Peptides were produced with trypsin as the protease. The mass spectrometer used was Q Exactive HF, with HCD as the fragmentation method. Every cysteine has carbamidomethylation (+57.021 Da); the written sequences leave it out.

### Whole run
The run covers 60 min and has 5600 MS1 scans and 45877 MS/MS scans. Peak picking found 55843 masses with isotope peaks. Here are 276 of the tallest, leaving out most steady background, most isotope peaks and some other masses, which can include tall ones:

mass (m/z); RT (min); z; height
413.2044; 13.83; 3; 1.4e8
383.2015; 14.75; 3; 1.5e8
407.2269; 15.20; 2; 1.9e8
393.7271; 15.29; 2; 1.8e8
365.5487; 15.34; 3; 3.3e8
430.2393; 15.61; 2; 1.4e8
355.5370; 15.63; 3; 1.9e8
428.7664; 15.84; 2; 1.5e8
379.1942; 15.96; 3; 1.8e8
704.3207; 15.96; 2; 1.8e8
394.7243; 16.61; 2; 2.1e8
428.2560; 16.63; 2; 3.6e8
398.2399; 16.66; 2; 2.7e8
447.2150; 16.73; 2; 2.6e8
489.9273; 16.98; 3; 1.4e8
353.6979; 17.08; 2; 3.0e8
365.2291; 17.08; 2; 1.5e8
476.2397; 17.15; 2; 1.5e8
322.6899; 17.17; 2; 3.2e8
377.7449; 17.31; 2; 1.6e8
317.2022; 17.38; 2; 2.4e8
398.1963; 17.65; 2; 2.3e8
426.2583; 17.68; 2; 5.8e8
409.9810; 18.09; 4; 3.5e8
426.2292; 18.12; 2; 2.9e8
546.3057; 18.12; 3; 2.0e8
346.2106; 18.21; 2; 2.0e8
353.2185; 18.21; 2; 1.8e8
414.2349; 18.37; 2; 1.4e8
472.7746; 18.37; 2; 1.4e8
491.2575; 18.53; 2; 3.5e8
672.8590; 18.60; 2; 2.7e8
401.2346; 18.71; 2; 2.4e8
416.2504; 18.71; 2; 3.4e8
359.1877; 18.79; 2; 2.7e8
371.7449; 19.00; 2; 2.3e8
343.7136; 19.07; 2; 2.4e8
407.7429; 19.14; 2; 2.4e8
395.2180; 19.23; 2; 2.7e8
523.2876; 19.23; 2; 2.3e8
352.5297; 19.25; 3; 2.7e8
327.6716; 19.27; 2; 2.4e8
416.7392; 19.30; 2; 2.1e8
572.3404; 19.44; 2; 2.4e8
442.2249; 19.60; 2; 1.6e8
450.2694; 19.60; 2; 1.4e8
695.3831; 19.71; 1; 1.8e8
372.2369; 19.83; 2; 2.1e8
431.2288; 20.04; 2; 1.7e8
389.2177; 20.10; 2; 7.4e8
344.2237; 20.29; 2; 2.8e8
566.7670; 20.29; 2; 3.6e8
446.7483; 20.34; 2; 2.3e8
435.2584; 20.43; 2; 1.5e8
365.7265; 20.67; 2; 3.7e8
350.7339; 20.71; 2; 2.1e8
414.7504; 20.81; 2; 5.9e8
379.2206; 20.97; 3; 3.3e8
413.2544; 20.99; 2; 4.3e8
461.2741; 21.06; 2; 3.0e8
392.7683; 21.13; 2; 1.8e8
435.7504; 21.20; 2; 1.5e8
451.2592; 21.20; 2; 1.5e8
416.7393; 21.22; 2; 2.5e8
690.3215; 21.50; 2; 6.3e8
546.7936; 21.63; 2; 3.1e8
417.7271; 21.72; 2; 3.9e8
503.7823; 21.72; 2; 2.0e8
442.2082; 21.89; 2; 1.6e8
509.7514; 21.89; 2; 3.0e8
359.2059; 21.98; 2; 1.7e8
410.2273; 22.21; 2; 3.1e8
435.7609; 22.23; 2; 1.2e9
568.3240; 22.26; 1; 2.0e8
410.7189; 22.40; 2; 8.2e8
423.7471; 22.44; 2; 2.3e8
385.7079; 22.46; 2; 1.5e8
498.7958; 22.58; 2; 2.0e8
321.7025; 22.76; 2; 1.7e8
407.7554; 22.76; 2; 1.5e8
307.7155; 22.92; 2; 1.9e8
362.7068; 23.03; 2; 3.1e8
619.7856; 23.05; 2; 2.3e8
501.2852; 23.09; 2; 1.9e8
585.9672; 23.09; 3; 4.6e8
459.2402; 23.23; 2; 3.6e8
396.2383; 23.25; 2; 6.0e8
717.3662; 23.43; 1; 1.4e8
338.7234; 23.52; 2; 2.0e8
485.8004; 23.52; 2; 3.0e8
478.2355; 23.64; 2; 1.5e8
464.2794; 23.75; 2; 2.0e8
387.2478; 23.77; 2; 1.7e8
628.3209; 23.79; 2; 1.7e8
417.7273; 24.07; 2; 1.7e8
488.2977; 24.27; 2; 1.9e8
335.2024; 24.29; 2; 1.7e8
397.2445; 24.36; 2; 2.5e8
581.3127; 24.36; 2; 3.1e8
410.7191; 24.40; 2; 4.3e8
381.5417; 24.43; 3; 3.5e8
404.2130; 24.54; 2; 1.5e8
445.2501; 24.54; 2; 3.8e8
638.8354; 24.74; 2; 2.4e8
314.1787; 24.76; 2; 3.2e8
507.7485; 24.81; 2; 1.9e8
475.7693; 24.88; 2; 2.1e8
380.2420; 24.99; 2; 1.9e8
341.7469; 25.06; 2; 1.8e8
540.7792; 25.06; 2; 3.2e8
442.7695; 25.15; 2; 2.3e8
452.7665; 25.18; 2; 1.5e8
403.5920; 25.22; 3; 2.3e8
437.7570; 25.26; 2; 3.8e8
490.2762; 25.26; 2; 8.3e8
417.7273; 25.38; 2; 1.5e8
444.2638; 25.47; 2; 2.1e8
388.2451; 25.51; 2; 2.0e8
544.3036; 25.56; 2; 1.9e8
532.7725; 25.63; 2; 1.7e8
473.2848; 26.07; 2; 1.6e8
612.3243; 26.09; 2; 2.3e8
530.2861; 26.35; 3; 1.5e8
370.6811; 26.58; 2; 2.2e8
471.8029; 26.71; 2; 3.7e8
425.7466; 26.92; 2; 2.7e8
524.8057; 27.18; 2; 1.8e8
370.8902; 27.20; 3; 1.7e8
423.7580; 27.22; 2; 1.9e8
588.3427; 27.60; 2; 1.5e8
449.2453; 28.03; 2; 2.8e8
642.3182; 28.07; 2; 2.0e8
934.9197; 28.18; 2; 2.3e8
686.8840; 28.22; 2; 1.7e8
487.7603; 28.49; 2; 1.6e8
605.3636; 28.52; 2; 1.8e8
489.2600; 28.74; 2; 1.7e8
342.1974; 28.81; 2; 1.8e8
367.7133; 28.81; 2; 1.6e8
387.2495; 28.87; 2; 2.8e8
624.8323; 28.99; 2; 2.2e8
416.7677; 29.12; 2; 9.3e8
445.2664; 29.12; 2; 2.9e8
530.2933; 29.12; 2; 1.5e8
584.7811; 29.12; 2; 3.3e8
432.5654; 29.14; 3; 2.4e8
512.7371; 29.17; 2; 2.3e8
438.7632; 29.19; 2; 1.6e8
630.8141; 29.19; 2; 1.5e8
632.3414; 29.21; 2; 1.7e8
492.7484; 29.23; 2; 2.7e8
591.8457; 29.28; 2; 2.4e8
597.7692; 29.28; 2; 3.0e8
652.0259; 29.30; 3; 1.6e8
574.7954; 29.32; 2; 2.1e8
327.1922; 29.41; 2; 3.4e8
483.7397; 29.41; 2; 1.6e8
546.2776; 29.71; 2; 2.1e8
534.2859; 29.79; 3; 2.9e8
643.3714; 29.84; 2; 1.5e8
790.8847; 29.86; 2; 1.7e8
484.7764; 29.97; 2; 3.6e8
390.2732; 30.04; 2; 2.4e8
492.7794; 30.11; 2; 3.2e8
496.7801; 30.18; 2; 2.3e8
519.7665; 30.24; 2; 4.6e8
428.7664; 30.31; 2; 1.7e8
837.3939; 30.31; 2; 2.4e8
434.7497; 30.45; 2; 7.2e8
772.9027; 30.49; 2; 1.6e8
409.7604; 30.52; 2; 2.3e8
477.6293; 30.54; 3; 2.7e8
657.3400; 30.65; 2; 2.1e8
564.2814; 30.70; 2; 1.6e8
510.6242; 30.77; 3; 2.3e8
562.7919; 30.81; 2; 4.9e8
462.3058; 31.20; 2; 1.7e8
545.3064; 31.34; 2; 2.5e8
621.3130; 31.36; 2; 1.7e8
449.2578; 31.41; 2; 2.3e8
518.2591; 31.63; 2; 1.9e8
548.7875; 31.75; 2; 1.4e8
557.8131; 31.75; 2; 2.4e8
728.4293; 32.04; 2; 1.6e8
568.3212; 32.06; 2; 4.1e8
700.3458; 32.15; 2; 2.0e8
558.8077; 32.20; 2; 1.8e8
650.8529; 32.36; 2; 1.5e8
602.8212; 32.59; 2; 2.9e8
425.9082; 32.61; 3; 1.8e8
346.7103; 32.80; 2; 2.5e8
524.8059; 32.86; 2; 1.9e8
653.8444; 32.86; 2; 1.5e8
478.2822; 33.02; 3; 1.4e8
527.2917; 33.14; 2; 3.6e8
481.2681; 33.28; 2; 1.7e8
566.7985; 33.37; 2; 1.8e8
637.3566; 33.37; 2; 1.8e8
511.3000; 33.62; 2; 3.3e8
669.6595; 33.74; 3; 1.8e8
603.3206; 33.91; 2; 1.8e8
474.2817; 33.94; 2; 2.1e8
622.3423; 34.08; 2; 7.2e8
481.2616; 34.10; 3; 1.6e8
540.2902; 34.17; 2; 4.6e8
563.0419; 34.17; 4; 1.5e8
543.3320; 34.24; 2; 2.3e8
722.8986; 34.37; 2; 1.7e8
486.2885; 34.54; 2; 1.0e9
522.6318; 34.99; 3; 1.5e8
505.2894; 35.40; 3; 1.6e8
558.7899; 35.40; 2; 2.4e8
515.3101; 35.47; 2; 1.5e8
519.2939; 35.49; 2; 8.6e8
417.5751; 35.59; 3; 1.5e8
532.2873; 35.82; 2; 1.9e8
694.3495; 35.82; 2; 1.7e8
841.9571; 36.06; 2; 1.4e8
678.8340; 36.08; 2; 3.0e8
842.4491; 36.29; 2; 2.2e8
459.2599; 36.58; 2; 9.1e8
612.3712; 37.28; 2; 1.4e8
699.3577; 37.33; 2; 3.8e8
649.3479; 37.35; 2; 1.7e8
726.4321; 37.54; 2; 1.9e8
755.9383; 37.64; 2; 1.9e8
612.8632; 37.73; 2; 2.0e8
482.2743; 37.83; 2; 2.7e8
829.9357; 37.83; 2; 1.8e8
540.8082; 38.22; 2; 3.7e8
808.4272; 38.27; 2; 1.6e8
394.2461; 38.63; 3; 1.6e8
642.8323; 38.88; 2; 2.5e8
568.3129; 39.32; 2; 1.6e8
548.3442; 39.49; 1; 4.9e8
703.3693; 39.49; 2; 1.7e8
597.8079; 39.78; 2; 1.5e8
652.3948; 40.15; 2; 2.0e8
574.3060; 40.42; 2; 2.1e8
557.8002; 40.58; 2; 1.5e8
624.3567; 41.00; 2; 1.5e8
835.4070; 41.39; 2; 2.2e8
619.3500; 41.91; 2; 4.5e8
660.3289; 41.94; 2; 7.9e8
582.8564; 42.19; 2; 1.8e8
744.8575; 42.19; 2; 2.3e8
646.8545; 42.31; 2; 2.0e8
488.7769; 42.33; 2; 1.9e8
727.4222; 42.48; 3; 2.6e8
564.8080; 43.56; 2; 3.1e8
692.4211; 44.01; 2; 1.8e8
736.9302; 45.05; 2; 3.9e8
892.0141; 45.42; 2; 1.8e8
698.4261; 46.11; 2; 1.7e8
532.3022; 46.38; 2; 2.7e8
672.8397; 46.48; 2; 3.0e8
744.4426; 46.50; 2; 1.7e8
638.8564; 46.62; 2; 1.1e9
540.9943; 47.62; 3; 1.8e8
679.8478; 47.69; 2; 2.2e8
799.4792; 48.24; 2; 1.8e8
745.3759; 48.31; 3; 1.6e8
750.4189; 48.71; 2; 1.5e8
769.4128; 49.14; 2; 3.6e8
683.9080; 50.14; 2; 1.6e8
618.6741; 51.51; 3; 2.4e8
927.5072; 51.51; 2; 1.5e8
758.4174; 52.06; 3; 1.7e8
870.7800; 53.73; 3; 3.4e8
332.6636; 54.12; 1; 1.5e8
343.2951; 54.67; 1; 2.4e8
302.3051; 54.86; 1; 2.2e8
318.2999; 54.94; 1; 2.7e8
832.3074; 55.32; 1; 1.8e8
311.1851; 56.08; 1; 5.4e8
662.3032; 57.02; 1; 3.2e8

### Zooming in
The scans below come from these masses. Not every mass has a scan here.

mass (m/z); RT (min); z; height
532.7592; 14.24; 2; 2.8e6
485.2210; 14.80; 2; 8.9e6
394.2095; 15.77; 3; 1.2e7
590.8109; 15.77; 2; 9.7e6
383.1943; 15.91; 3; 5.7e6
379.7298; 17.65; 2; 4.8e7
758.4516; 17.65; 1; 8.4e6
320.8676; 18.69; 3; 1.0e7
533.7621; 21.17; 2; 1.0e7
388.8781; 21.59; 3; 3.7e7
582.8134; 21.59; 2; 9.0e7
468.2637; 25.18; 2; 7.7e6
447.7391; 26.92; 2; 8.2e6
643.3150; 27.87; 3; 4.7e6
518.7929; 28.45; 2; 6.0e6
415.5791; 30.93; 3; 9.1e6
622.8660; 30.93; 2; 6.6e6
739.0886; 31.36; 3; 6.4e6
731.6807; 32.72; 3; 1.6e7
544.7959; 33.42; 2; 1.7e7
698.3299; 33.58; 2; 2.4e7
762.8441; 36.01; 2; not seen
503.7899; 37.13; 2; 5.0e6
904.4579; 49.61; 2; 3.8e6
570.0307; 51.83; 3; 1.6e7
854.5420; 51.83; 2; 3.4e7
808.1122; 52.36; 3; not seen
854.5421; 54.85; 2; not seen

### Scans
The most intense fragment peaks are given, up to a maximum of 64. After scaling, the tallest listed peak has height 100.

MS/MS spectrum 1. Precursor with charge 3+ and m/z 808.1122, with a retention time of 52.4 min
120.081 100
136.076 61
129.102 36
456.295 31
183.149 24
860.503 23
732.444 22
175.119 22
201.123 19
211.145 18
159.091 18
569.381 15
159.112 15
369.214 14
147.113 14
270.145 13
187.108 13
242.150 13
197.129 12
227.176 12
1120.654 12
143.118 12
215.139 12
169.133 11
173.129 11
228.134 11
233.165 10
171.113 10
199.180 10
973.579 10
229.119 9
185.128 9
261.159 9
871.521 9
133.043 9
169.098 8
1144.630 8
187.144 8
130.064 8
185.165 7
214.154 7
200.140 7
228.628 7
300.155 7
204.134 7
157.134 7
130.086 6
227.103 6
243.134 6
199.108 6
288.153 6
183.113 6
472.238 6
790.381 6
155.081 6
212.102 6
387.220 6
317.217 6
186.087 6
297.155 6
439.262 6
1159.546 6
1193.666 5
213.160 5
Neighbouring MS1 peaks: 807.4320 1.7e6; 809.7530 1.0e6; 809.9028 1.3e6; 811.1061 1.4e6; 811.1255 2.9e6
Assignments: y1 at 175.119 | y4 at 456.295 | y5 at 569.381 | y6 at 732.444 | y7 at 860.503 | y8 at 973.579 | y9 at 1120.654 | b2 at 187.108 | b3 at 288.153 | b4 at 387.220 | y4-NH3 at 439.262 | b2-H2O at 169.098 | b3-H2O at 270.145 | b4-H2O at 369.214 | a2 at 159.112 | internal-AV-CO at 143.118 | internal-AI-CO at 157.134 | internal-AV at 171.113 | internal-VT-CO at 173.129 | internal-VT-H2O at 183.113 | internal-LP-CO at 183.149 | internal-AI at 185.128 | internal-QG at 186.087 | internal-VQ-CO at 200.140 | internal-VT at 201.123 | internal-LP at 211.145 | internal-LQ-CO at 214.154 | internal-VQ at 228.134 | internal-VE at 229.119 | internal-FL-CO at 233.165 | internal-LQ at 242.150 | internal-FL at 261.159 | imm(F) at 120.081 | imm(Y) at 136.076
Top hit: SVTVVQGMVETAVFLQYLPAIR picked at isotope +1 (high)

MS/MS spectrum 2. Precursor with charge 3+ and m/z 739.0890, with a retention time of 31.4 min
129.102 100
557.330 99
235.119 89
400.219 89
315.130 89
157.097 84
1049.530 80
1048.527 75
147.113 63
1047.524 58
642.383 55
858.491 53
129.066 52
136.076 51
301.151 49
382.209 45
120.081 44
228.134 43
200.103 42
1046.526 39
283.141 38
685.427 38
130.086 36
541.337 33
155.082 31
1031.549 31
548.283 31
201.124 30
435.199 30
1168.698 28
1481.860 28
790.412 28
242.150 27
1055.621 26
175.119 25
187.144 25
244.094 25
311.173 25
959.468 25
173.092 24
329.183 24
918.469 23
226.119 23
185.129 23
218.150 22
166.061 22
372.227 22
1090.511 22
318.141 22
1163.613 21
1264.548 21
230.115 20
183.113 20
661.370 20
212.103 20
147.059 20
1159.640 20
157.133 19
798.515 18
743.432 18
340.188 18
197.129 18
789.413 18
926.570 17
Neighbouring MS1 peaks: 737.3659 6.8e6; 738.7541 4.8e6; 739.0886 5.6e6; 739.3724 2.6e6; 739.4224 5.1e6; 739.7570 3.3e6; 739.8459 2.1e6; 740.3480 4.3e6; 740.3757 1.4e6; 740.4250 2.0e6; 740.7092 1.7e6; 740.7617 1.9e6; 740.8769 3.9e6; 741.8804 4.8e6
Assignments: y1 at 147.113 | y2 at 218.150 | y5 at 557.330 | y6 at 685.427 | y7 at 798.515 | y8 at 926.570 | y9 at 1055.621 | y10 at 1168.698 | y13 at 1481.860 | y15++ at 858.491 | b2 at 157.097 | b3 at 228.134 | b4 at 329.183 | b5 at 400.219 | b12 at 1159.640 | y1-NH3 at 130.086 | y2-NH3 at 201.124 | b4-H2O at 311.173 | b5-H2O at 382.209 | a2 at 129.102 | a5 at 372.227 | internal-GAT-H2O at 212.103 | internal-GAT at 230.115 | internal-GATA at 301.151 | internal-PEL at 340.188 | internal-PHAE at 435.199 | internal-PHAEI at 548.283 | internal-PHAEIL at 661.370
Top hit: VGATAVPHAEILEQIKPELAK picked at isotope +1 (very high)

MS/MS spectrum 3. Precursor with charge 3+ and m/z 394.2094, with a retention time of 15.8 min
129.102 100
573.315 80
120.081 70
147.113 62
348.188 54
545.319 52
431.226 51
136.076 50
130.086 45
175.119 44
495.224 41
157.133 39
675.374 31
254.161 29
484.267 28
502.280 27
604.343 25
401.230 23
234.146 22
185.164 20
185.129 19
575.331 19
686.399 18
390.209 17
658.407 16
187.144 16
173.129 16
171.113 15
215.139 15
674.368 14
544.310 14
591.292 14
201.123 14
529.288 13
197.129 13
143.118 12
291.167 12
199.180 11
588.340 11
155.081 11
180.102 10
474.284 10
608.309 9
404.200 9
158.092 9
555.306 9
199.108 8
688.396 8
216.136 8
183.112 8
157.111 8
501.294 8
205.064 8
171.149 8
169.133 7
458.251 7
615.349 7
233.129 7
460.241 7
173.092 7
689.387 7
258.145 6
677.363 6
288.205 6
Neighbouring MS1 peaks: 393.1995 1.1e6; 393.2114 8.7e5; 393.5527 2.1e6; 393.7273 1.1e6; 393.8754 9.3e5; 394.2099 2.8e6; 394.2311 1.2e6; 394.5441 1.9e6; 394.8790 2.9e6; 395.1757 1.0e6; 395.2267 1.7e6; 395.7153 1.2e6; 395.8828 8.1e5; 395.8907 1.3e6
Assignments: y1 at 147.113 | y2 at 234.146 | y3 at 291.167 | y4 at 348.188 | y5 at 495.224 | y6 at 608.309 | b2 at 254.161 | b3 at 401.230 | b4 at 502.280 | b5 at 573.315 | b6 at 686.399 | y1-H2O at 129.102 | y1-NH3 at 130.086 | y2-H2O at 216.136 | y5-CH4SO at 431.226 | y6-CH4SO at 544.310 | y7-CH4SO at 615.349 | b4-H2O at 484.267 | b5-H2O at 555.306 | a4 at 474.284 | a5 at 545.319 | a6 at 658.407 | internal-TA-H2O at 155.081 | internal-AI-CO at 157.133 | internal-TA at 173.092 | internal-AI at 185.129 | internal-M[Oxidation]G at 205.064 | imm(F) at 120.081
Top hit: RPFTAIM[Oxidation]GGSK (very high)

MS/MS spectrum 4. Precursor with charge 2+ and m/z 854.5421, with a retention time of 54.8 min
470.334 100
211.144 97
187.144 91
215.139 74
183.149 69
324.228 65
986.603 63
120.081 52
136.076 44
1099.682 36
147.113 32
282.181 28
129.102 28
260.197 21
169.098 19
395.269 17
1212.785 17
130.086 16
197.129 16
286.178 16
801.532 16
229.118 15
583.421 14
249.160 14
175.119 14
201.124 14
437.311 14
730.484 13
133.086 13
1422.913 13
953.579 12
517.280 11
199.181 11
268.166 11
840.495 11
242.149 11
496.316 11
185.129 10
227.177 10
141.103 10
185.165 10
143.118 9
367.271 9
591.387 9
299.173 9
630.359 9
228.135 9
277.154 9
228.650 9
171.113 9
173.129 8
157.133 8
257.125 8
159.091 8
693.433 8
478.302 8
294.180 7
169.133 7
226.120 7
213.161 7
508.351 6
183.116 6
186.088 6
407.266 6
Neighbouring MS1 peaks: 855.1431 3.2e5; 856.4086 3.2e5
Assignments: y1 at 147.113 | y2 at 260.197 | y4 at 470.334 | y5 at 583.421 | y6 at 730.484 | y7 at 801.532 | y9 at 986.603 | y10 at 1099.682 | y11 at 1212.785 | y13 at 1422.913 | b2 at 215.139 | b3 at 286.178 | b5 at 496.316 | y1-H2O at 129.102 | y1-NH3 at 130.086 | b2-H2O at 197.129 | b3-H2O at 268.166 | b5-H2O at 478.302 | b6-H2O at 591.387 | a2 at 187.144 | internal-AP-CO at 141.103 | internal-LG-CO at 143.118 | internal-IA-CO at 157.133 | internal-AP at 169.098 | internal-LG at 171.113 | internal-PL-CO at 183.149 | internal-IA at 185.129 | internal-GQ at 186.088 | internal-LL-CO at 199.181 | internal-PL at 211.144 | internal-LL at 227.177 | internal-GQA at 257.125 | internal-IAP at 282.181 | internal-LGQ at 299.173 | internal-PLL at 324.228 | internal-PLLL at 437.311 | imm(F) at 120.081
Top hit: TIAPLLLGQAFLPLLK (very high)

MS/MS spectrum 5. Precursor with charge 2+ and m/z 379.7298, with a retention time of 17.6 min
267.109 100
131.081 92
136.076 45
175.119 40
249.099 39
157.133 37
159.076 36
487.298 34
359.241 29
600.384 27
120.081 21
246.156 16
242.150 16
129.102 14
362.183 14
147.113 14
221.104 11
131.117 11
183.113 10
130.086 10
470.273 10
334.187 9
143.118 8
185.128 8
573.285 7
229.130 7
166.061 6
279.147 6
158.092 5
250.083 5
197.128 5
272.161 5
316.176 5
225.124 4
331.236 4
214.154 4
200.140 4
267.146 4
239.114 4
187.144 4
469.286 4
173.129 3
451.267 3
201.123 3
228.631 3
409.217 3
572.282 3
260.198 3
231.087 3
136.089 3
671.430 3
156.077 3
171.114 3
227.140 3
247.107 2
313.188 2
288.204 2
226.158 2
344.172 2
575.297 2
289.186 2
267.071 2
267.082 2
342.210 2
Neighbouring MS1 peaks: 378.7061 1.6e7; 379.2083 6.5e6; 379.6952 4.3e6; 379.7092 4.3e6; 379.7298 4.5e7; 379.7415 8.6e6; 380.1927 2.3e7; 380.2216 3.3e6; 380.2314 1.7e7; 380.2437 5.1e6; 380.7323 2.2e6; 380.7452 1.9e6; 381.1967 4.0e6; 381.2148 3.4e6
Assignments: y1 at 175.119 | y2 at 246.156 | y3 at 359.241 | y4 at 487.298 | y5 at 600.384 | b2 at 159.076 | b3 at 272.161 | y1-NH3 at 158.092 | y2-NH3 at 229.130 | y3-NH3 at 342.210 | y4-H2O at 469.286 | y4-NH3 at 470.273 | a2 at 131.081 | internal-ALQ at 313.188
Top hit: SALQIAR (very high)

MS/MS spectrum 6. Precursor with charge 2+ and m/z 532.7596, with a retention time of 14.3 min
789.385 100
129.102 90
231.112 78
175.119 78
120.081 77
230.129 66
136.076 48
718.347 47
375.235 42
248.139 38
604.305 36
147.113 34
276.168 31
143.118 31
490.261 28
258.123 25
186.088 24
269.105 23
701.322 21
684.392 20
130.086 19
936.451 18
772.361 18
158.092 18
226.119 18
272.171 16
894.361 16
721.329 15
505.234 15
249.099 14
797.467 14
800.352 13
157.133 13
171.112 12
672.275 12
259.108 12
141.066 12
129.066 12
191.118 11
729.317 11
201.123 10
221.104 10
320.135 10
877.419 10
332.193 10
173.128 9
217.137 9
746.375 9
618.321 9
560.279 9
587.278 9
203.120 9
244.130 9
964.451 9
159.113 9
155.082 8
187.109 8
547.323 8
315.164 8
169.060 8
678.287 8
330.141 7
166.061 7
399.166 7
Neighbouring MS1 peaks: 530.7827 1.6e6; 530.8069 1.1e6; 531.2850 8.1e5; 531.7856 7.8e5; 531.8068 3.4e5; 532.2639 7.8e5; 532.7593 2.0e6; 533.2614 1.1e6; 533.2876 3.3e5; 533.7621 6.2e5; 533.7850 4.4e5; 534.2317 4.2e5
Assignments: y1 at 175.119 | y2 at 276.168 | y3 at 375.235 | y4 at 490.261 | y5 at 604.305 | y6 at 718.347 | y7 at 789.385 | y8 at 936.451 | y1-NH3 at 158.092 | y5-NH3 at 587.278 | y6-NH3 at 701.322 | y7-NH3 at 772.361 | b2-H2O at 258.123 | b2-NH3 at 259.108 | b3-NH3 at 330.141 | b6-H2O at 672.275 | a2 at 248.139 | internal-VT-CO at 173.128 | internal-AN at 186.088 | internal-VT at 201.123 | imm(F) at 120.081
Top hit: QFANNDVTR (very high)

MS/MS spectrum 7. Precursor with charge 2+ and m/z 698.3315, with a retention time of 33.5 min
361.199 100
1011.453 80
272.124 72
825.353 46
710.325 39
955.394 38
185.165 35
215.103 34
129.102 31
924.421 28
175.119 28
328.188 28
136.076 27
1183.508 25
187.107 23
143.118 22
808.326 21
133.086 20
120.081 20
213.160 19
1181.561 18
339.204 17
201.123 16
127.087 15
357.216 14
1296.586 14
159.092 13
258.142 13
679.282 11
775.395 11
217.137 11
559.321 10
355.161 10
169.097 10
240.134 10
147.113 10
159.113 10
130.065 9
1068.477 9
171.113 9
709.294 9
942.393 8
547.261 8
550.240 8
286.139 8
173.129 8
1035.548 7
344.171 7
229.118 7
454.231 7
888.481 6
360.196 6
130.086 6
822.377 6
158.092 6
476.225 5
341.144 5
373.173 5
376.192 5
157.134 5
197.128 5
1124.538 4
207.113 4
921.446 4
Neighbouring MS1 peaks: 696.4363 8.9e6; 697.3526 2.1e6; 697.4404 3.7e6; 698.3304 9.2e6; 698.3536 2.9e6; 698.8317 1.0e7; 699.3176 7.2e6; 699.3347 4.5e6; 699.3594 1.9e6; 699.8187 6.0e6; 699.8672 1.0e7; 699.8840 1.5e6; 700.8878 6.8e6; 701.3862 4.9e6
Assignments: y1 at 175.119 | y2 at 361.199 | y3 at 476.225 | y4 at 547.261 | y5 at 710.325 | y6 at 825.353 | y7 at 924.421 | y8 at 1011.453 | y9 at 1124.538 | y10 at 1181.561 | y11 at 1296.586 | b2 at 215.103 | b3 at 272.124 | y1-NH3 at 158.092 | y2-NH3 at 344.171 | y6-NH3 at 808.326 | b5-H2O at 454.231 | a2 at 187.107 | internal-GL-CO at 143.118 | internal-GL at 171.113 | internal-LS-CO at 173.129 | internal-LS at 201.123 | internal-DGL at 286.139 | internal-GLSV at 357.216 | internal-DGLS at 373.173 | imm(Y) at 136.076 | imm(W) at 159.092
Top hit: VDGLSVDYADWR (very high)

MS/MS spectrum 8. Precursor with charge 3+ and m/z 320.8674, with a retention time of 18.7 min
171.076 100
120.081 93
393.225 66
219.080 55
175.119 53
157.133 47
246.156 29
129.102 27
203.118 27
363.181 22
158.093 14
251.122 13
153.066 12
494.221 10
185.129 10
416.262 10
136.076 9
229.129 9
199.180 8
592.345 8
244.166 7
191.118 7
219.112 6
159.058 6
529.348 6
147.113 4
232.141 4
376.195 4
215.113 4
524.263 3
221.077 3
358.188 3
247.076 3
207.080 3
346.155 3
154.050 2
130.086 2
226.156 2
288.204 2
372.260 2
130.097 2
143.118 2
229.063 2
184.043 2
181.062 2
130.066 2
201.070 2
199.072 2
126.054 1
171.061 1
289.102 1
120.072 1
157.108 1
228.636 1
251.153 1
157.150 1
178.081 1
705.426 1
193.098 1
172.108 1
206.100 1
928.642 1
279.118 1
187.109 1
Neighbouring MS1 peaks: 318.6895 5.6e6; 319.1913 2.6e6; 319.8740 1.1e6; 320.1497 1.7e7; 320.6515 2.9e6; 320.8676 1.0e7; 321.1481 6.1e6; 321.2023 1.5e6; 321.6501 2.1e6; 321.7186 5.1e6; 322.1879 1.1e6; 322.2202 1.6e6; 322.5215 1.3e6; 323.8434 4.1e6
Assignments: y1 at 147.113 | y2 at 244.166 | y3 at 372.260 | y5 at 592.345 | y6 at 705.426 | b2 at 185.129 | y1-H2O at 129.102 | y1-NH3 at 130.086 | y2-H2O at 226.156 | a2 at 157.133 | imm(Y) at 136.076
Top hit: ALALGYKPK (high)

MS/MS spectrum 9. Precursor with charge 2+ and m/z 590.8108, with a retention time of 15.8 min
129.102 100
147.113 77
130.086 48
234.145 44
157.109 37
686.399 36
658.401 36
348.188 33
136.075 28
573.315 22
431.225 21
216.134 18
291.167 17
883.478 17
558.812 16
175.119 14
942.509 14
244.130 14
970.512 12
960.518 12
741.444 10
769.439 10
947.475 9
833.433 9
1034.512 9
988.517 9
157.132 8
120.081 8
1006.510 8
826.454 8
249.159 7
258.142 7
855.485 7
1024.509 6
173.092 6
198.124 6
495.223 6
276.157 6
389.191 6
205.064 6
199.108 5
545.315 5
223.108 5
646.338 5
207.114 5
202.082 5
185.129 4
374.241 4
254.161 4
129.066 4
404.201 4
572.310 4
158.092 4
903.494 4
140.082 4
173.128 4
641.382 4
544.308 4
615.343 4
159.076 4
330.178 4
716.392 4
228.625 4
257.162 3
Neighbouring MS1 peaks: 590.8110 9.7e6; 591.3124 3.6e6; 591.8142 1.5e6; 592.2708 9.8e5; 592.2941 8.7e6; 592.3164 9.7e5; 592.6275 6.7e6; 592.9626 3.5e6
Same neutral mass as scan 3, in a different charge state and at about the same time. The peaks in common include that scan's b2, b5, b6, y1, y2, y3, y4 and y5.
Assignments: y1 at 147.113 | y2 at 234.145 | y3 at 291.167 | y4 at 348.188 | y5 at 495.223 | y10 at 1024.509 | b2 at 254.161 | b5 at 573.315 | b6 at 686.399 | b7 at 833.433 | b9 at 947.475 | b10 at 1034.512 | y1-H2O at 129.102 | y1-NH3 at 130.086 | y2-H2O at 216.134 | y4-H2O at 330.178 | y5-CH4SO at 431.225 | y6-CH4SO at 544.308 | y7-CH4SO at 615.343 | y8-CH4SO at 716.392 | y10-CH4SO at 960.518 | y10-H2O at 1006.510 | b7-CH4SO at 769.439 | b8-CH4SO at 826.454 | b9-CH4SO at 883.478 | b10-CH4SO at 970.512 | a5 at 545.315 | a6 at 658.401 | prec-CH4SO++ at 558.812 | internal-AI-CO at 157.132 | internal-TA at 173.092 | internal-AI at 185.129 | internal-GGS at 202.082 | internal-M[Oxidation]G at 205.064 | imm(F) at 120.081
Top hit: RPFTAIM[Oxidation]GGSK (very high)

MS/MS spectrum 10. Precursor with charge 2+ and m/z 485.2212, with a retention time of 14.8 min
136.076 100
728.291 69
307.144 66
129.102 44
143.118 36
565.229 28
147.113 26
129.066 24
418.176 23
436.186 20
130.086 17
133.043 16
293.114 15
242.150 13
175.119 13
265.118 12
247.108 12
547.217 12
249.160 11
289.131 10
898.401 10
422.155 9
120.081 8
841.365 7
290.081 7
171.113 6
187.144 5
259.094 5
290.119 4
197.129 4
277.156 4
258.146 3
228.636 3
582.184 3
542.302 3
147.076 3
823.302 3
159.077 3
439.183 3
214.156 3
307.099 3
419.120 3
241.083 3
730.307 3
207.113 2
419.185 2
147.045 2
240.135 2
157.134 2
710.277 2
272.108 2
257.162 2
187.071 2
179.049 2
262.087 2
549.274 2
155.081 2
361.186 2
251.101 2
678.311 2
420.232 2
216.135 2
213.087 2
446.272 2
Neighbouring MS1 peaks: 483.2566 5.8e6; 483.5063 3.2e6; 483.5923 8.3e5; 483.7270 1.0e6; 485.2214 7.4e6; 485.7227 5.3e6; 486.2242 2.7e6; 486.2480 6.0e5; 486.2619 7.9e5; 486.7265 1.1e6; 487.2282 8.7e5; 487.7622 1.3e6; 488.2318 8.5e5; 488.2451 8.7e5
Assignments: y1 at 147.113 | y2 at 307.144 | y3 at 436.186 | y4 at 565.229 | y5 at 728.291 | y7 at 898.401 | b2 at 129.066 | b3 at 242.150 | y1-H2O at 129.102 | y1-NH3 at 130.086 | y2-H2O at 289.131 | y2-NH3 at 290.119 | y3-H2O at 418.176 | y4-H2O at 547.217 | y5-H2O at 710.277 | a3 at 214.156 | internal-GI-CO at 143.118 | internal-GI at 171.113 | internal-EE-H2O at 241.083 | internal-IY-CO at 249.160 | internal-EE at 259.094 | internal-EC-CO at 262.087 | internal-YE-CO at 265.118 | internal-IY at 277.156 | internal-EC at 290.081 | internal-YE at 293.114 | internal-EEC at 419.120 | internal-YEE at 422.155 | internal-YEEC at 582.184 | imm(C(cam)) at 133.043 | imm(Y) at 136.076
Top hit: AGIYEECK (very high)

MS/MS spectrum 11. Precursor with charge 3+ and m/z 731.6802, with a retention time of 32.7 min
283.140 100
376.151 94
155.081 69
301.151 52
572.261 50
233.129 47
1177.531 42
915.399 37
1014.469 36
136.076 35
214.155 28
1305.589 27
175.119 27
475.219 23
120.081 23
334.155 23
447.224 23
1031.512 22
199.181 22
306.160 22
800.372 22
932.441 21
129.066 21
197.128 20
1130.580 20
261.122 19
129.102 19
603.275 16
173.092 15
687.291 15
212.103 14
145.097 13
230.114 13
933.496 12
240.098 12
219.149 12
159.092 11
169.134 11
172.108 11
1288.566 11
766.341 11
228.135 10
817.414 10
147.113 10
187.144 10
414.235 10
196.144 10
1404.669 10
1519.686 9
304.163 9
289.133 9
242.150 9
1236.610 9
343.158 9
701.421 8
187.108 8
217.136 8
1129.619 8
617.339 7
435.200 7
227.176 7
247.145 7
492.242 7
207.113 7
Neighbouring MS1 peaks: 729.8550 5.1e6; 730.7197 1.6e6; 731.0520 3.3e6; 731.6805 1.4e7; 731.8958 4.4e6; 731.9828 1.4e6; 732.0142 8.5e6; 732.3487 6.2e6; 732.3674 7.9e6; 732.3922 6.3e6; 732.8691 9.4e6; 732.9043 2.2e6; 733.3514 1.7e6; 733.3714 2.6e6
Assignments: y1 at 175.119 | y2 at 304.163 | y3 at 435.200 | y4 at 572.261 | y5 at 687.291 | y6 at 800.372 | y7 at 915.399 | y8 at 1014.469 | y9 at 1177.531 | y10 at 1305.589 | y11 at 1404.669 | y12 at 1519.686 | b2 at 173.092 | b3 at 301.151 | b4 at 414.235 | y10-NH3 at 1288.566 | b2-H2O at 155.081 | b3-H2O at 283.140 | a2 at 145.097 | internal-TQ-H2O at 212.103 | internal-QI-CO at 214.155 | internal-VQ at 228.135 | internal-TQ at 230.114 | internal-PY-CO at 233.129 | internal-QI at 242.150 | internal-PY at 261.122 | internal-PYD at 376.151 | internal-PYDV at 475.219 | internal-PYDVQ at 603.275 | internal-PYDVQY at 766.341 | imm(Y) at 136.076
Top hit: ATQIPYDVQYVDIDHMER (very high)
Likely interfering peptide: WFVVDAEGQTVGR, 2+, precursor 732.37. Ions: b2 at 334.155 | y6 at 617.339 | y8 at 817.414 | y9 at 932.441 | y10 at 1031.512 | y11 at 1130.580

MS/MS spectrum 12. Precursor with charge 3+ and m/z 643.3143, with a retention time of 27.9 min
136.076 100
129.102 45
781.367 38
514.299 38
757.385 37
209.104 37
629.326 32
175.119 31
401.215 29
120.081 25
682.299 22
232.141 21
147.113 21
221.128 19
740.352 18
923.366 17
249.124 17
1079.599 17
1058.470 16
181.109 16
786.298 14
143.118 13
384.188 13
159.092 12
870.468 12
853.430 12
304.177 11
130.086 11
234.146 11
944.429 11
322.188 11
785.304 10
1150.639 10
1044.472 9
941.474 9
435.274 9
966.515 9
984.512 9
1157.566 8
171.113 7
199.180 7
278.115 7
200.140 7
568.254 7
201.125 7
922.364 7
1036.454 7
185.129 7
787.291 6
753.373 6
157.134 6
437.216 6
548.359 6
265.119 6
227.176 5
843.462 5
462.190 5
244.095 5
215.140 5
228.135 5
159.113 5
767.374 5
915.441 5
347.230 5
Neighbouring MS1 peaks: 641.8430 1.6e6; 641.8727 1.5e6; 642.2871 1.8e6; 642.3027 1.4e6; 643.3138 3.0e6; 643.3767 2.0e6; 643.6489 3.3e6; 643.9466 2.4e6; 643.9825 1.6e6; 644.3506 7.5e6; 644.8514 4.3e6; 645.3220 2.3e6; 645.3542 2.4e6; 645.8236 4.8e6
Assignments: y1 at 175.119 | y3 at 401.215 | y4 at 514.299 | y5 at 629.326 | y6 at 757.385 | y7 at 870.468 | y8 at 984.512 | b2 at 171.113 | b4 at 437.216 | b5 at 568.254 | b6 at 682.299 | b7 at 781.367 | b8 at 944.429 | b9 at 1058.470 | y3-NH3 at 384.188 | y6-NH3 at 740.352 | a2 at 143.118 | a7 at 753.373 | internal-NI-CO at 200.140 | internal-NI at 228.135 | internal-QD at 244.095 | internal-YN at 278.115 | imm(Y) at 136.076
Top hit: AVEHMNVYNIQDIPER (very high)

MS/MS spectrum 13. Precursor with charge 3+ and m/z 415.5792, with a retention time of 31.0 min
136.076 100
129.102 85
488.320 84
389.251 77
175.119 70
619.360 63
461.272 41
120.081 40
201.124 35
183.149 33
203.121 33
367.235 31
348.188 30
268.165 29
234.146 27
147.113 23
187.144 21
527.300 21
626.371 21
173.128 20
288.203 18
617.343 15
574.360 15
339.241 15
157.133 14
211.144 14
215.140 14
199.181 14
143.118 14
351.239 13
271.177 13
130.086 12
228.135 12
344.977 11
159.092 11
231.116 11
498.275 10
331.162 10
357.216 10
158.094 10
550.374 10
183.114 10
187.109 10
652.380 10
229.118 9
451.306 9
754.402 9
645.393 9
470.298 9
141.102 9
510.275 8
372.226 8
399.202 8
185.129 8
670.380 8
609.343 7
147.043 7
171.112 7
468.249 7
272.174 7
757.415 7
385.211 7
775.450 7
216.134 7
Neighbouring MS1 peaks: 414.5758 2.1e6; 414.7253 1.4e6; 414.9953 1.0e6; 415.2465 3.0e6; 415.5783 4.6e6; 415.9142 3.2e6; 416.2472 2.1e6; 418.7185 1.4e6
Assignments: y1 at 175.119 | y2 at 288.203 | y3 at 389.251 | y4 at 488.320 | y5 at 619.360 | y7 at 775.450 | b5 at 527.300 | b6 at 626.371 | b7 at 757.415 | y1-NH3 at 158.094 | y2-NH3 at 271.177 | y3-NH3 at 372.226 | b5-NH3 at 510.275 | b6-NH3 at 609.343 | internal-PIG at 268.165 | internal-PIGV at 367.235 | internal-PIGVM at 498.275
Top hit: KMPIGVMVTLR (very high)

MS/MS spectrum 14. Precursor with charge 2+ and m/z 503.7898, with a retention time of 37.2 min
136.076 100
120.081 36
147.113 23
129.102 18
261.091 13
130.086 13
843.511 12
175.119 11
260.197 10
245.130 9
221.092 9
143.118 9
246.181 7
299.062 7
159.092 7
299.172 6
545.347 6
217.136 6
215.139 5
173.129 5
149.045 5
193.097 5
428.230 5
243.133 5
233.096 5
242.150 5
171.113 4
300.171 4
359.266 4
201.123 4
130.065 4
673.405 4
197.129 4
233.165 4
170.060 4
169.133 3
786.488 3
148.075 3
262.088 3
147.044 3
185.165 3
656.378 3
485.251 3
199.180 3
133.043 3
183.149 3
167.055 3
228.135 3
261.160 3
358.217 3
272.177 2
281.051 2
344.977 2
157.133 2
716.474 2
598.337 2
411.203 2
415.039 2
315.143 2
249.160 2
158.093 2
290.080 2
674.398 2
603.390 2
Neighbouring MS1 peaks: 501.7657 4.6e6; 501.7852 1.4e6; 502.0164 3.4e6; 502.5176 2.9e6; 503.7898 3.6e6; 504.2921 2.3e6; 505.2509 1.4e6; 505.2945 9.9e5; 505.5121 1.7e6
Assignments: y1 at 147.113 | y2 at 246.181 | y3 at 359.266 | y4 at 545.347 | y5 at 673.405 | y6 at 786.488 | y7 at 843.511 | b2 at 221.092 | y1-H2O at 129.102 | y1-NH3 at 130.086 | y5-NH3 at 656.378 | a2 at 193.097 | internal-GL-CO at 143.118 | internal-GL at 171.113 | internal-LQ at 242.150 | internal-WL-CO at 272.177 | internal-GLQ at 299.172 | internal-WL at 300.171 | internal-QW at 315.143 | internal-LQW at 428.230 | internal-GLQW at 485.251 | imm(Y) at 136.076 | imm(W) at 159.092
Top hit: YGLQWLVK (very high)

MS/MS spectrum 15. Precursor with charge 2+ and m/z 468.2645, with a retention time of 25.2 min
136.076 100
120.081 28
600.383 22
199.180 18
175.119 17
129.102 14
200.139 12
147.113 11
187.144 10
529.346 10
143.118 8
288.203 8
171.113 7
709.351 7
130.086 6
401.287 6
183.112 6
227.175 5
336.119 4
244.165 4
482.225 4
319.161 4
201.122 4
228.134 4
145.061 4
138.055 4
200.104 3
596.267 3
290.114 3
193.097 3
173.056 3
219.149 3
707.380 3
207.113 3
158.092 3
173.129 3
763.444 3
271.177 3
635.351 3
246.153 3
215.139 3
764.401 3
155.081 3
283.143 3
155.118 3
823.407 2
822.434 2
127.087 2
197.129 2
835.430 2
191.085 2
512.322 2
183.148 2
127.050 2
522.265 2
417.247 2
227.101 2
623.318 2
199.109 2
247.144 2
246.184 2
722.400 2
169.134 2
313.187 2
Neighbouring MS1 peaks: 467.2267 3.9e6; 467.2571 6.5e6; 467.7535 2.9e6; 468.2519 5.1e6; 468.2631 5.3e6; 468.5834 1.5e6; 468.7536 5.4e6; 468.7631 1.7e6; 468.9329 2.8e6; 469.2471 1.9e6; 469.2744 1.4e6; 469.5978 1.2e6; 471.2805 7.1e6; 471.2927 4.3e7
Assignments: y1 at 147.113 | y3 at 319.161 | y4 at 482.225 | y5 at 596.267 | y6 at 709.351 | y7 at 822.434 | b2 at 227.175 | y1-H2O at 129.102 | y1-NH3 at 130.086 | a2 at 199.180 | internal-YGD at 336.119 | imm(Y) at 136.076
Top hit: LLLNYGDK (very high)

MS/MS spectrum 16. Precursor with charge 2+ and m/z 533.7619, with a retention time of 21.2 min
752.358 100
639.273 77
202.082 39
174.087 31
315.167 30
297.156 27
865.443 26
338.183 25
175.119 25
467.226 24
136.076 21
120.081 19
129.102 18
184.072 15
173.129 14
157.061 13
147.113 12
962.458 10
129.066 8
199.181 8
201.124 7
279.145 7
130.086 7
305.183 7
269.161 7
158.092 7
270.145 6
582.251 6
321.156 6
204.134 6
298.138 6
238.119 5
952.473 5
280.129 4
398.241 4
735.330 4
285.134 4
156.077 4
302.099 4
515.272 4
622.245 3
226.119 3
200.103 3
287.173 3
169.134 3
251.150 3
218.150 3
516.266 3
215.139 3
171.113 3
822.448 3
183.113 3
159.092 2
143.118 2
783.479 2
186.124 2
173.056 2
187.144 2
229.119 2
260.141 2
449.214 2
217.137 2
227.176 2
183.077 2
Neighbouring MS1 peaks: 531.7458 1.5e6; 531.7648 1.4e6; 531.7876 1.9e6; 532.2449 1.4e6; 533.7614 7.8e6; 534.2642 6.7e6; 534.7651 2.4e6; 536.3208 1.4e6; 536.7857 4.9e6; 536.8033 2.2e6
Assignments: y1 at 175.119 | y2 at 338.183 | y3 at 467.226 | y4 at 582.251 | y5 at 639.273 | y6 at 752.358 | y7 at 865.443 | y8 at 952.473 | b2 at 202.082 | b3 at 315.167 | y1-NH3 at 158.092 | y2-NH3 at 321.156 | y3-H2O at 449.214 | y5-NH3 at 622.245 | y6-NH3 at 735.330 | b2-H2O at 184.072 | b3-H2O at 297.156 | b3-NH3 at 298.138 | a2 at 174.087 | a3 at 287.173 | internal-IG-CO at 143.118 | internal-IG at 171.113 | internal-GD at 173.056 | internal-SI-CO at 173.129 | internal-SI-H2O at 183.113 | internal-II-CO at 199.181 | internal-SI at 201.124 | internal-II at 227.176 | internal-GDE at 302.099 | imm(Y) at 136.076
Top hit: NSIIGDEYR (very high)

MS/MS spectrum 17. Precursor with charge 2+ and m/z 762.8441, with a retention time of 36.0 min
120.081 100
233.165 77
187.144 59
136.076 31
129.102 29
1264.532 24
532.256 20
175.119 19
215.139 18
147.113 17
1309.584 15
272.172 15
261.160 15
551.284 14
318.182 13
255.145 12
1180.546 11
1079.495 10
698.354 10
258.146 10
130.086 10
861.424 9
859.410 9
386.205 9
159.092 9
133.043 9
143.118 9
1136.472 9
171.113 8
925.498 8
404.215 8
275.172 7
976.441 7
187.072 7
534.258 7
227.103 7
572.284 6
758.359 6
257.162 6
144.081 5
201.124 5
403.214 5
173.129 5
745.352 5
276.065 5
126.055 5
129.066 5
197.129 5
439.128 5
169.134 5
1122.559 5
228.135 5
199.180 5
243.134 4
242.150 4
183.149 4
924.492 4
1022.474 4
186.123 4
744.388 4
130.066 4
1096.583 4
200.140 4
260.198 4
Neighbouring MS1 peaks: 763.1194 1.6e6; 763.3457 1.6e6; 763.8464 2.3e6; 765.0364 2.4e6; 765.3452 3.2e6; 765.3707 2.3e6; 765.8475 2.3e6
Assignments: y1 at 147.113 | y2 at 275.172 | y3 at 404.215 | y4 at 551.284 | y5 at 698.354 | y6 at 861.424 | y7 at 976.441 | y8 at 1136.472 | y10 at 1264.532 | b2 at 261.160 | b3 at 318.182 | y1-H2O at 129.102 | y1-NH3 at 130.086 | y2-H2O at 257.162 | y2-NH3 at 258.146 | y3-H2O at 386.205 | y4-NH3 at 534.258 | a2 at 233.165 | internal-GA at 129.066 | internal-IG-CO at 143.118 | internal-IG at 171.113 | internal-IGA at 242.150 | internal-CD at 276.065 | internal-CDY at 439.128 | imm(F) at 120.081 | imm(C(cam)) at 133.043 | imm(Y) at 136.076
Top hit: FIGACDYFFEQK (very high)

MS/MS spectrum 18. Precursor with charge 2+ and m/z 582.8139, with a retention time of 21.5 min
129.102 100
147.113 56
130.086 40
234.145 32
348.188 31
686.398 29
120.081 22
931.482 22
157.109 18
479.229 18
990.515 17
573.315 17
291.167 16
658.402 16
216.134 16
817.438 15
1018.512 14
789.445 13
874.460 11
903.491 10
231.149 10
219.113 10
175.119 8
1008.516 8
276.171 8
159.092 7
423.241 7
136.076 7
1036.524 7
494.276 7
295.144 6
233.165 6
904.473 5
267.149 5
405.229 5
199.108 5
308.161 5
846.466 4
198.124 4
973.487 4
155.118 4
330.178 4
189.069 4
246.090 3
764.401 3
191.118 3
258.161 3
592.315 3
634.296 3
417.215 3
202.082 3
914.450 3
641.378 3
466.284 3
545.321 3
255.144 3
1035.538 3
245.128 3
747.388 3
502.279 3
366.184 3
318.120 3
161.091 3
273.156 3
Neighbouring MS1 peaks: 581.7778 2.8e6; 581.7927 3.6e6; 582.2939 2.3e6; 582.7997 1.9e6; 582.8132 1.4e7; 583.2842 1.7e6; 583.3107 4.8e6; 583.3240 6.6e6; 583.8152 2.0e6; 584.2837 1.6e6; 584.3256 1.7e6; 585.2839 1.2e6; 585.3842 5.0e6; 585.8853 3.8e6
Against scan 3, the neutral mass is about 15.99 Da lighter. The peaks in common include that scan's b4, b5, b6, y1, y2, y3 and y4. Shifted by that mass: that scan's y5 to 479.229, y6 to 592.315.
Assignments: y1 at 147.113 | y2 at 234.145 | y3 at 291.167 | y4 at 348.188 | y5 at 479.229 | y6 at 592.315 | y8 at 764.401 | y10 at 1008.516 | b4 at 502.279 | b5 at 573.315 | b6 at 686.398 | b7 at 817.438 | b8 at 874.460 | b9 at 931.482 | b10 at 1018.512 | y1-H2O at 129.102 | y1-NH3 at 130.086 | y2-H2O at 216.134 | y3-H2O at 273.156 | y4-H2O at 330.178 | y10-H2O at 990.515 | b9-NH3 at 914.450 | a5 at 545.321 | a6 at 658.402 | a7 at 789.445 | a8 at 846.466 | a9 at 903.491 | internal-MG at 189.069 | internal-GGS at 202.082 | internal-PF at 245.128 | internal-MGG at 246.090 | internal-PFTA at 417.215 | imm(F) at 120.081
Top hit: RPFTAIMGGSK (very high)

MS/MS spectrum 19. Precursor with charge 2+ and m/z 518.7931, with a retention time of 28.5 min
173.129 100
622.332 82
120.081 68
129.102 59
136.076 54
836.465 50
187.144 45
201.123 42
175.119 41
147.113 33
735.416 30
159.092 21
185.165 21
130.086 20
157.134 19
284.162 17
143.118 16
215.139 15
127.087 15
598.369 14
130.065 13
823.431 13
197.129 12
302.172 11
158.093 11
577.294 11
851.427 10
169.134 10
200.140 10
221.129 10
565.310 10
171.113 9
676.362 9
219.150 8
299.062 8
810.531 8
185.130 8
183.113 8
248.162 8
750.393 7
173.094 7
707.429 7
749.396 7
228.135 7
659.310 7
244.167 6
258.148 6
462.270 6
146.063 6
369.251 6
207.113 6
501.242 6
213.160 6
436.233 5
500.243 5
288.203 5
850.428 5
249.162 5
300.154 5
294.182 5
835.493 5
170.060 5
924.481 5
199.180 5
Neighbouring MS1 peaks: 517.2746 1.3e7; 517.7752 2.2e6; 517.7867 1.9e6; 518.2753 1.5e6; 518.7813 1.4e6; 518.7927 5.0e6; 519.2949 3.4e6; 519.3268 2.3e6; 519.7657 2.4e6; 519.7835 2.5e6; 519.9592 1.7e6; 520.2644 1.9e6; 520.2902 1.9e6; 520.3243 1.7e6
Assignments: y1 at 175.119 | y2 at 288.203 | y4 at 565.310 | y5 at 622.332 | y6 at 735.416 | y7 at 836.465 | b2 at 201.123 | b3 at 302.172 | y1-NH3 at 158.093 | b2-H2O at 183.113 | b3-H2O at 284.162 | a2 at 173.129 | internal-IG-CO at 143.118 | internal-IG at 171.113 | internal-LT-CO at 187.144 | internal-LT-H2O at 197.129 | internal-NL-CO at 200.140 | internal-LT at 215.139 | internal-NL at 228.135 | imm(Y) at 136.076
Top hit: SLTIGYNLR (very high)

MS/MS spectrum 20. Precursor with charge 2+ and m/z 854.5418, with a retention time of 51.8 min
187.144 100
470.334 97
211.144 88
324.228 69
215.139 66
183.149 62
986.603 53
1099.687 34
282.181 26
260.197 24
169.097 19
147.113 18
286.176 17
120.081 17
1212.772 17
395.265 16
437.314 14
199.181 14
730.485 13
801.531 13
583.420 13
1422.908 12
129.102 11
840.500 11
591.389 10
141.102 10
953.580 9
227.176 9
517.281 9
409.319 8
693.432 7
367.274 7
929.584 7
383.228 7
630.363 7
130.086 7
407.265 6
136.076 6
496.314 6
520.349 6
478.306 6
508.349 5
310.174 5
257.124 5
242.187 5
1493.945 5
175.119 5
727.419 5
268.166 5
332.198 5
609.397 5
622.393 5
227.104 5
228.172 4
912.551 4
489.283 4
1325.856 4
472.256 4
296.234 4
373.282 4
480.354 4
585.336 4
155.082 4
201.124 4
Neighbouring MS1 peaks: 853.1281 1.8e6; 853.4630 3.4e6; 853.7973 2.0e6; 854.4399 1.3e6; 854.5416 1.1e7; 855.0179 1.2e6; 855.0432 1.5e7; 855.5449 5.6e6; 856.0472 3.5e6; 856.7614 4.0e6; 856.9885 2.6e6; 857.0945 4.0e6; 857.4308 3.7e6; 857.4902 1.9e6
Same precursor as scan 4, but 3 min earlier. Recurring here: that scan's y4, y5, y6, y7, y9, y10, y11 and y13.
Assignments: y1 at 147.113 | y2 at 260.197 | y3 at 373.282 | y4 at 470.334 | y5 at 583.420 | y6 at 730.485 | y7 at 801.531 | y8 at 929.584 | y9 at 986.603 | y10 at 1099.687 | y11 at 1212.772 | y12 at 1325.856 | y13 at 1422.908 | y14 at 1493.945 | b2 at 215.139 | b3 at 286.176 | b4 at 383.228 | b5 at 496.314 | b6 at 609.397 | y1-H2O at 129.102 | y1-NH3 at 130.086 | y2-H2O at 242.187 | y8-NH3 at 912.551 | b3-H2O at 268.166 | b5-H2O at 478.306 | b6-H2O at 591.389 | a2 at 187.144 | internal-AP-CO at 141.102 | internal-AP at 169.097 | internal-PL-CO at 183.149 | internal-LL-CO at 199.181 | internal-PL at 211.144 | internal-LL at 227.176 | internal-GQA at 257.124 | internal-IAP at 282.181 | internal-PLL at 324.228 | internal-AFL at 332.198 | internal-IAPL at 395.265 | internal-PLLL at 437.314 | internal-PLLLGQ at 622.393 | imm(F) at 120.081
Top hit: TIAPLLLGQAFLPLLK (very high)

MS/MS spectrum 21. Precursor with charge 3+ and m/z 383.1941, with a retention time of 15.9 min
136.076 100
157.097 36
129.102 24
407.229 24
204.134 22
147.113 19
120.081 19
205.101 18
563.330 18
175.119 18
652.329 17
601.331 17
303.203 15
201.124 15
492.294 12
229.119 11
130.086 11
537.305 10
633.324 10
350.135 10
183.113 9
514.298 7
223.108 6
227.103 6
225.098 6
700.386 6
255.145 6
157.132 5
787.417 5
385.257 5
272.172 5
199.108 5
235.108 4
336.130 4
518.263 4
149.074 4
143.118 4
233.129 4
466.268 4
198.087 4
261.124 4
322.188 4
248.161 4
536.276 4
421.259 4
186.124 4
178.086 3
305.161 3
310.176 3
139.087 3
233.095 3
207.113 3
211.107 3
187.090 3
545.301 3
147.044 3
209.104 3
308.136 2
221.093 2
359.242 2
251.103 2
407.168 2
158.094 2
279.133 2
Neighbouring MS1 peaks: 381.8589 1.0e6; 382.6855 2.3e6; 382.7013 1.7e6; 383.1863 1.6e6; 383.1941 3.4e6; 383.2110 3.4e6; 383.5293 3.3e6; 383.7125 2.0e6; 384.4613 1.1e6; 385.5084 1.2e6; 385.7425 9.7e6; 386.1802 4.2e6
Assignments: y1 at 175.119 | y2 at 322.188 | y3 at 421.259 | y4 at 492.294 | y5 at 563.330 | y6 at 700.386 | y7 at 787.417 | b2 at 233.095 | y1-NH3 at 158.094 | y2-NH3 at 305.161 | a2 at 205.101 | imm(F) at 120.081
Top hit: TMQSHAAVFR (very high)

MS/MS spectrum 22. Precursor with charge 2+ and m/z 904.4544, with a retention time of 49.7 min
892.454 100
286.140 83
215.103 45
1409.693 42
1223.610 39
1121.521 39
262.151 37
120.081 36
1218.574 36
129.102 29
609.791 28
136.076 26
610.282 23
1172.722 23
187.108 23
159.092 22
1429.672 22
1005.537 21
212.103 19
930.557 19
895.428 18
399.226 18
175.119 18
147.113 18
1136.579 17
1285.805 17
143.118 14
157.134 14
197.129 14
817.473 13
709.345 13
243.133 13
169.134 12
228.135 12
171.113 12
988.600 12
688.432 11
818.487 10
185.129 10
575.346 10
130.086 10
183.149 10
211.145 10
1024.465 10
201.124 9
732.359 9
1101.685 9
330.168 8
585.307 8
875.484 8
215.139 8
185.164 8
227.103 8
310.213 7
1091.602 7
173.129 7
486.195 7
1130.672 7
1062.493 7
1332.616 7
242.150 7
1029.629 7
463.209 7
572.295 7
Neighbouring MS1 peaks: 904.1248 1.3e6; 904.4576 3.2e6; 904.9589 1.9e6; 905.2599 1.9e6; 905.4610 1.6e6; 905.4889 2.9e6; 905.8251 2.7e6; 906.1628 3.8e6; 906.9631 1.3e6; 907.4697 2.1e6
Assignments: y1 at 175.119 | y2 at 262.151 | y8 at 892.454 | y9 at 1005.537 | y10 at 1136.579 | y11 at 1223.610 | y12 at 1409.693 | b2 at 215.103 | b3 at 286.140 | b4 at 399.226 | b5 at 585.307 | a2 at 187.108 | internal-VA-CO at 143.118 | internal-AI-CO at 157.134 | internal-VA at 171.113 | internal-LS-CO at 173.129 | internal-IP-CO at 183.149 | internal-AI at 185.129 | internal-LS at 201.124 | internal-IP at 211.145 | imm(F) at 120.081 | imm(W) at 159.092
Top hit: DVAIWSMIPALSFDSR (very high)

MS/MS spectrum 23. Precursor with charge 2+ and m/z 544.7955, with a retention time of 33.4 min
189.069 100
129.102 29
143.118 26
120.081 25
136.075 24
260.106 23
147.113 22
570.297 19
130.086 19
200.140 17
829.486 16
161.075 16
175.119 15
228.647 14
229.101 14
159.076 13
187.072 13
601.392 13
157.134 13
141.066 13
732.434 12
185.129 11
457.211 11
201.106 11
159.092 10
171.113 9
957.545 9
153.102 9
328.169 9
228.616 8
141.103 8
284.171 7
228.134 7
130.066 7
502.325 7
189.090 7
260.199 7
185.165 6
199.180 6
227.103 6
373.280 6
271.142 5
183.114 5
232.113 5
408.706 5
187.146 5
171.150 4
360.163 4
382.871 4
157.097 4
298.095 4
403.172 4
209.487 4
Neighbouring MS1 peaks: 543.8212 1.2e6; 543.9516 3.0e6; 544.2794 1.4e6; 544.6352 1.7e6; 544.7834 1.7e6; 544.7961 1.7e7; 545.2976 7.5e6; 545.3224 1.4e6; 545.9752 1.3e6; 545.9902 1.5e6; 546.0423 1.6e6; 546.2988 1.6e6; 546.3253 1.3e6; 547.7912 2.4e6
Assignments: y1 at 147.113 | y2 at 260.199 | y3 at 373.280 | y4 at 502.325 | y5 at 601.392 | y6 at 732.434 | y7 at 829.486 | y9 at 957.545 | b2 at 189.069 | b3 at 260.106 | y1-H2O at 129.102 | y1-NH3 at 130.086 | a2 at 161.075 | a3 at 232.113 | internal-PMV at 328.169 | internal-PMVE at 457.211 | internal-PMVEL at 570.297
Top hit: MGAPMVELIK (very high)

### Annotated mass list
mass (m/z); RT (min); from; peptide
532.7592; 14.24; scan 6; QFANNDVTR
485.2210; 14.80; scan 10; AGIYEECK
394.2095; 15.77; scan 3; RPFTAIM[Oxidation]GGSK
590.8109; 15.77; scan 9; RPFTAIM[Oxidation]GGSK
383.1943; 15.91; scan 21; TMQSHAAVFR
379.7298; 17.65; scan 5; SALQIAR
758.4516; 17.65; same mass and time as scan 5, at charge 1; SALQIAR
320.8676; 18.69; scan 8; ALALGYKPK
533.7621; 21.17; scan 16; NSIIGDEYR
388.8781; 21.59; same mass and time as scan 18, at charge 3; RPFTAIMGGSK
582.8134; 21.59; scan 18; RPFTAIMGGSK
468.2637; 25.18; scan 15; LLLNYGDK
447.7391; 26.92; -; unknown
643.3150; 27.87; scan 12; AVEHMNVYNIQDIPER
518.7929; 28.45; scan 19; SLTIGYNLR
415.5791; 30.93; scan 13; KMPIGVMVTLR
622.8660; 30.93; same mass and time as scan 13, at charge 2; KMPIGVMVTLR
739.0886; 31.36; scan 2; VGATAVPHAEILEQIKPELAK picked at isotope +1
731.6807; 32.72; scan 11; ATQIPYDVQYVDIDHMER
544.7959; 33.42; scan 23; MGAPMVELIK
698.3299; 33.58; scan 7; VDGLSVDYADWR
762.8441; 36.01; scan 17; FIGACDYFFEQK
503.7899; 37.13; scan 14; YGLQWLVK
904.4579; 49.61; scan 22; DVAIWSMIPALSFDSR
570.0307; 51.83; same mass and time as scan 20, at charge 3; TIAPLLLGQAFLPLLK
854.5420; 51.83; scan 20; TIAPLLLGQAFLPLLK
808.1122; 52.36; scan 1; SVTVVQGMVETAVFLQYLPAIR picked at isotope +1
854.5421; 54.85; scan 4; TIAPLLLGQAFLPLLK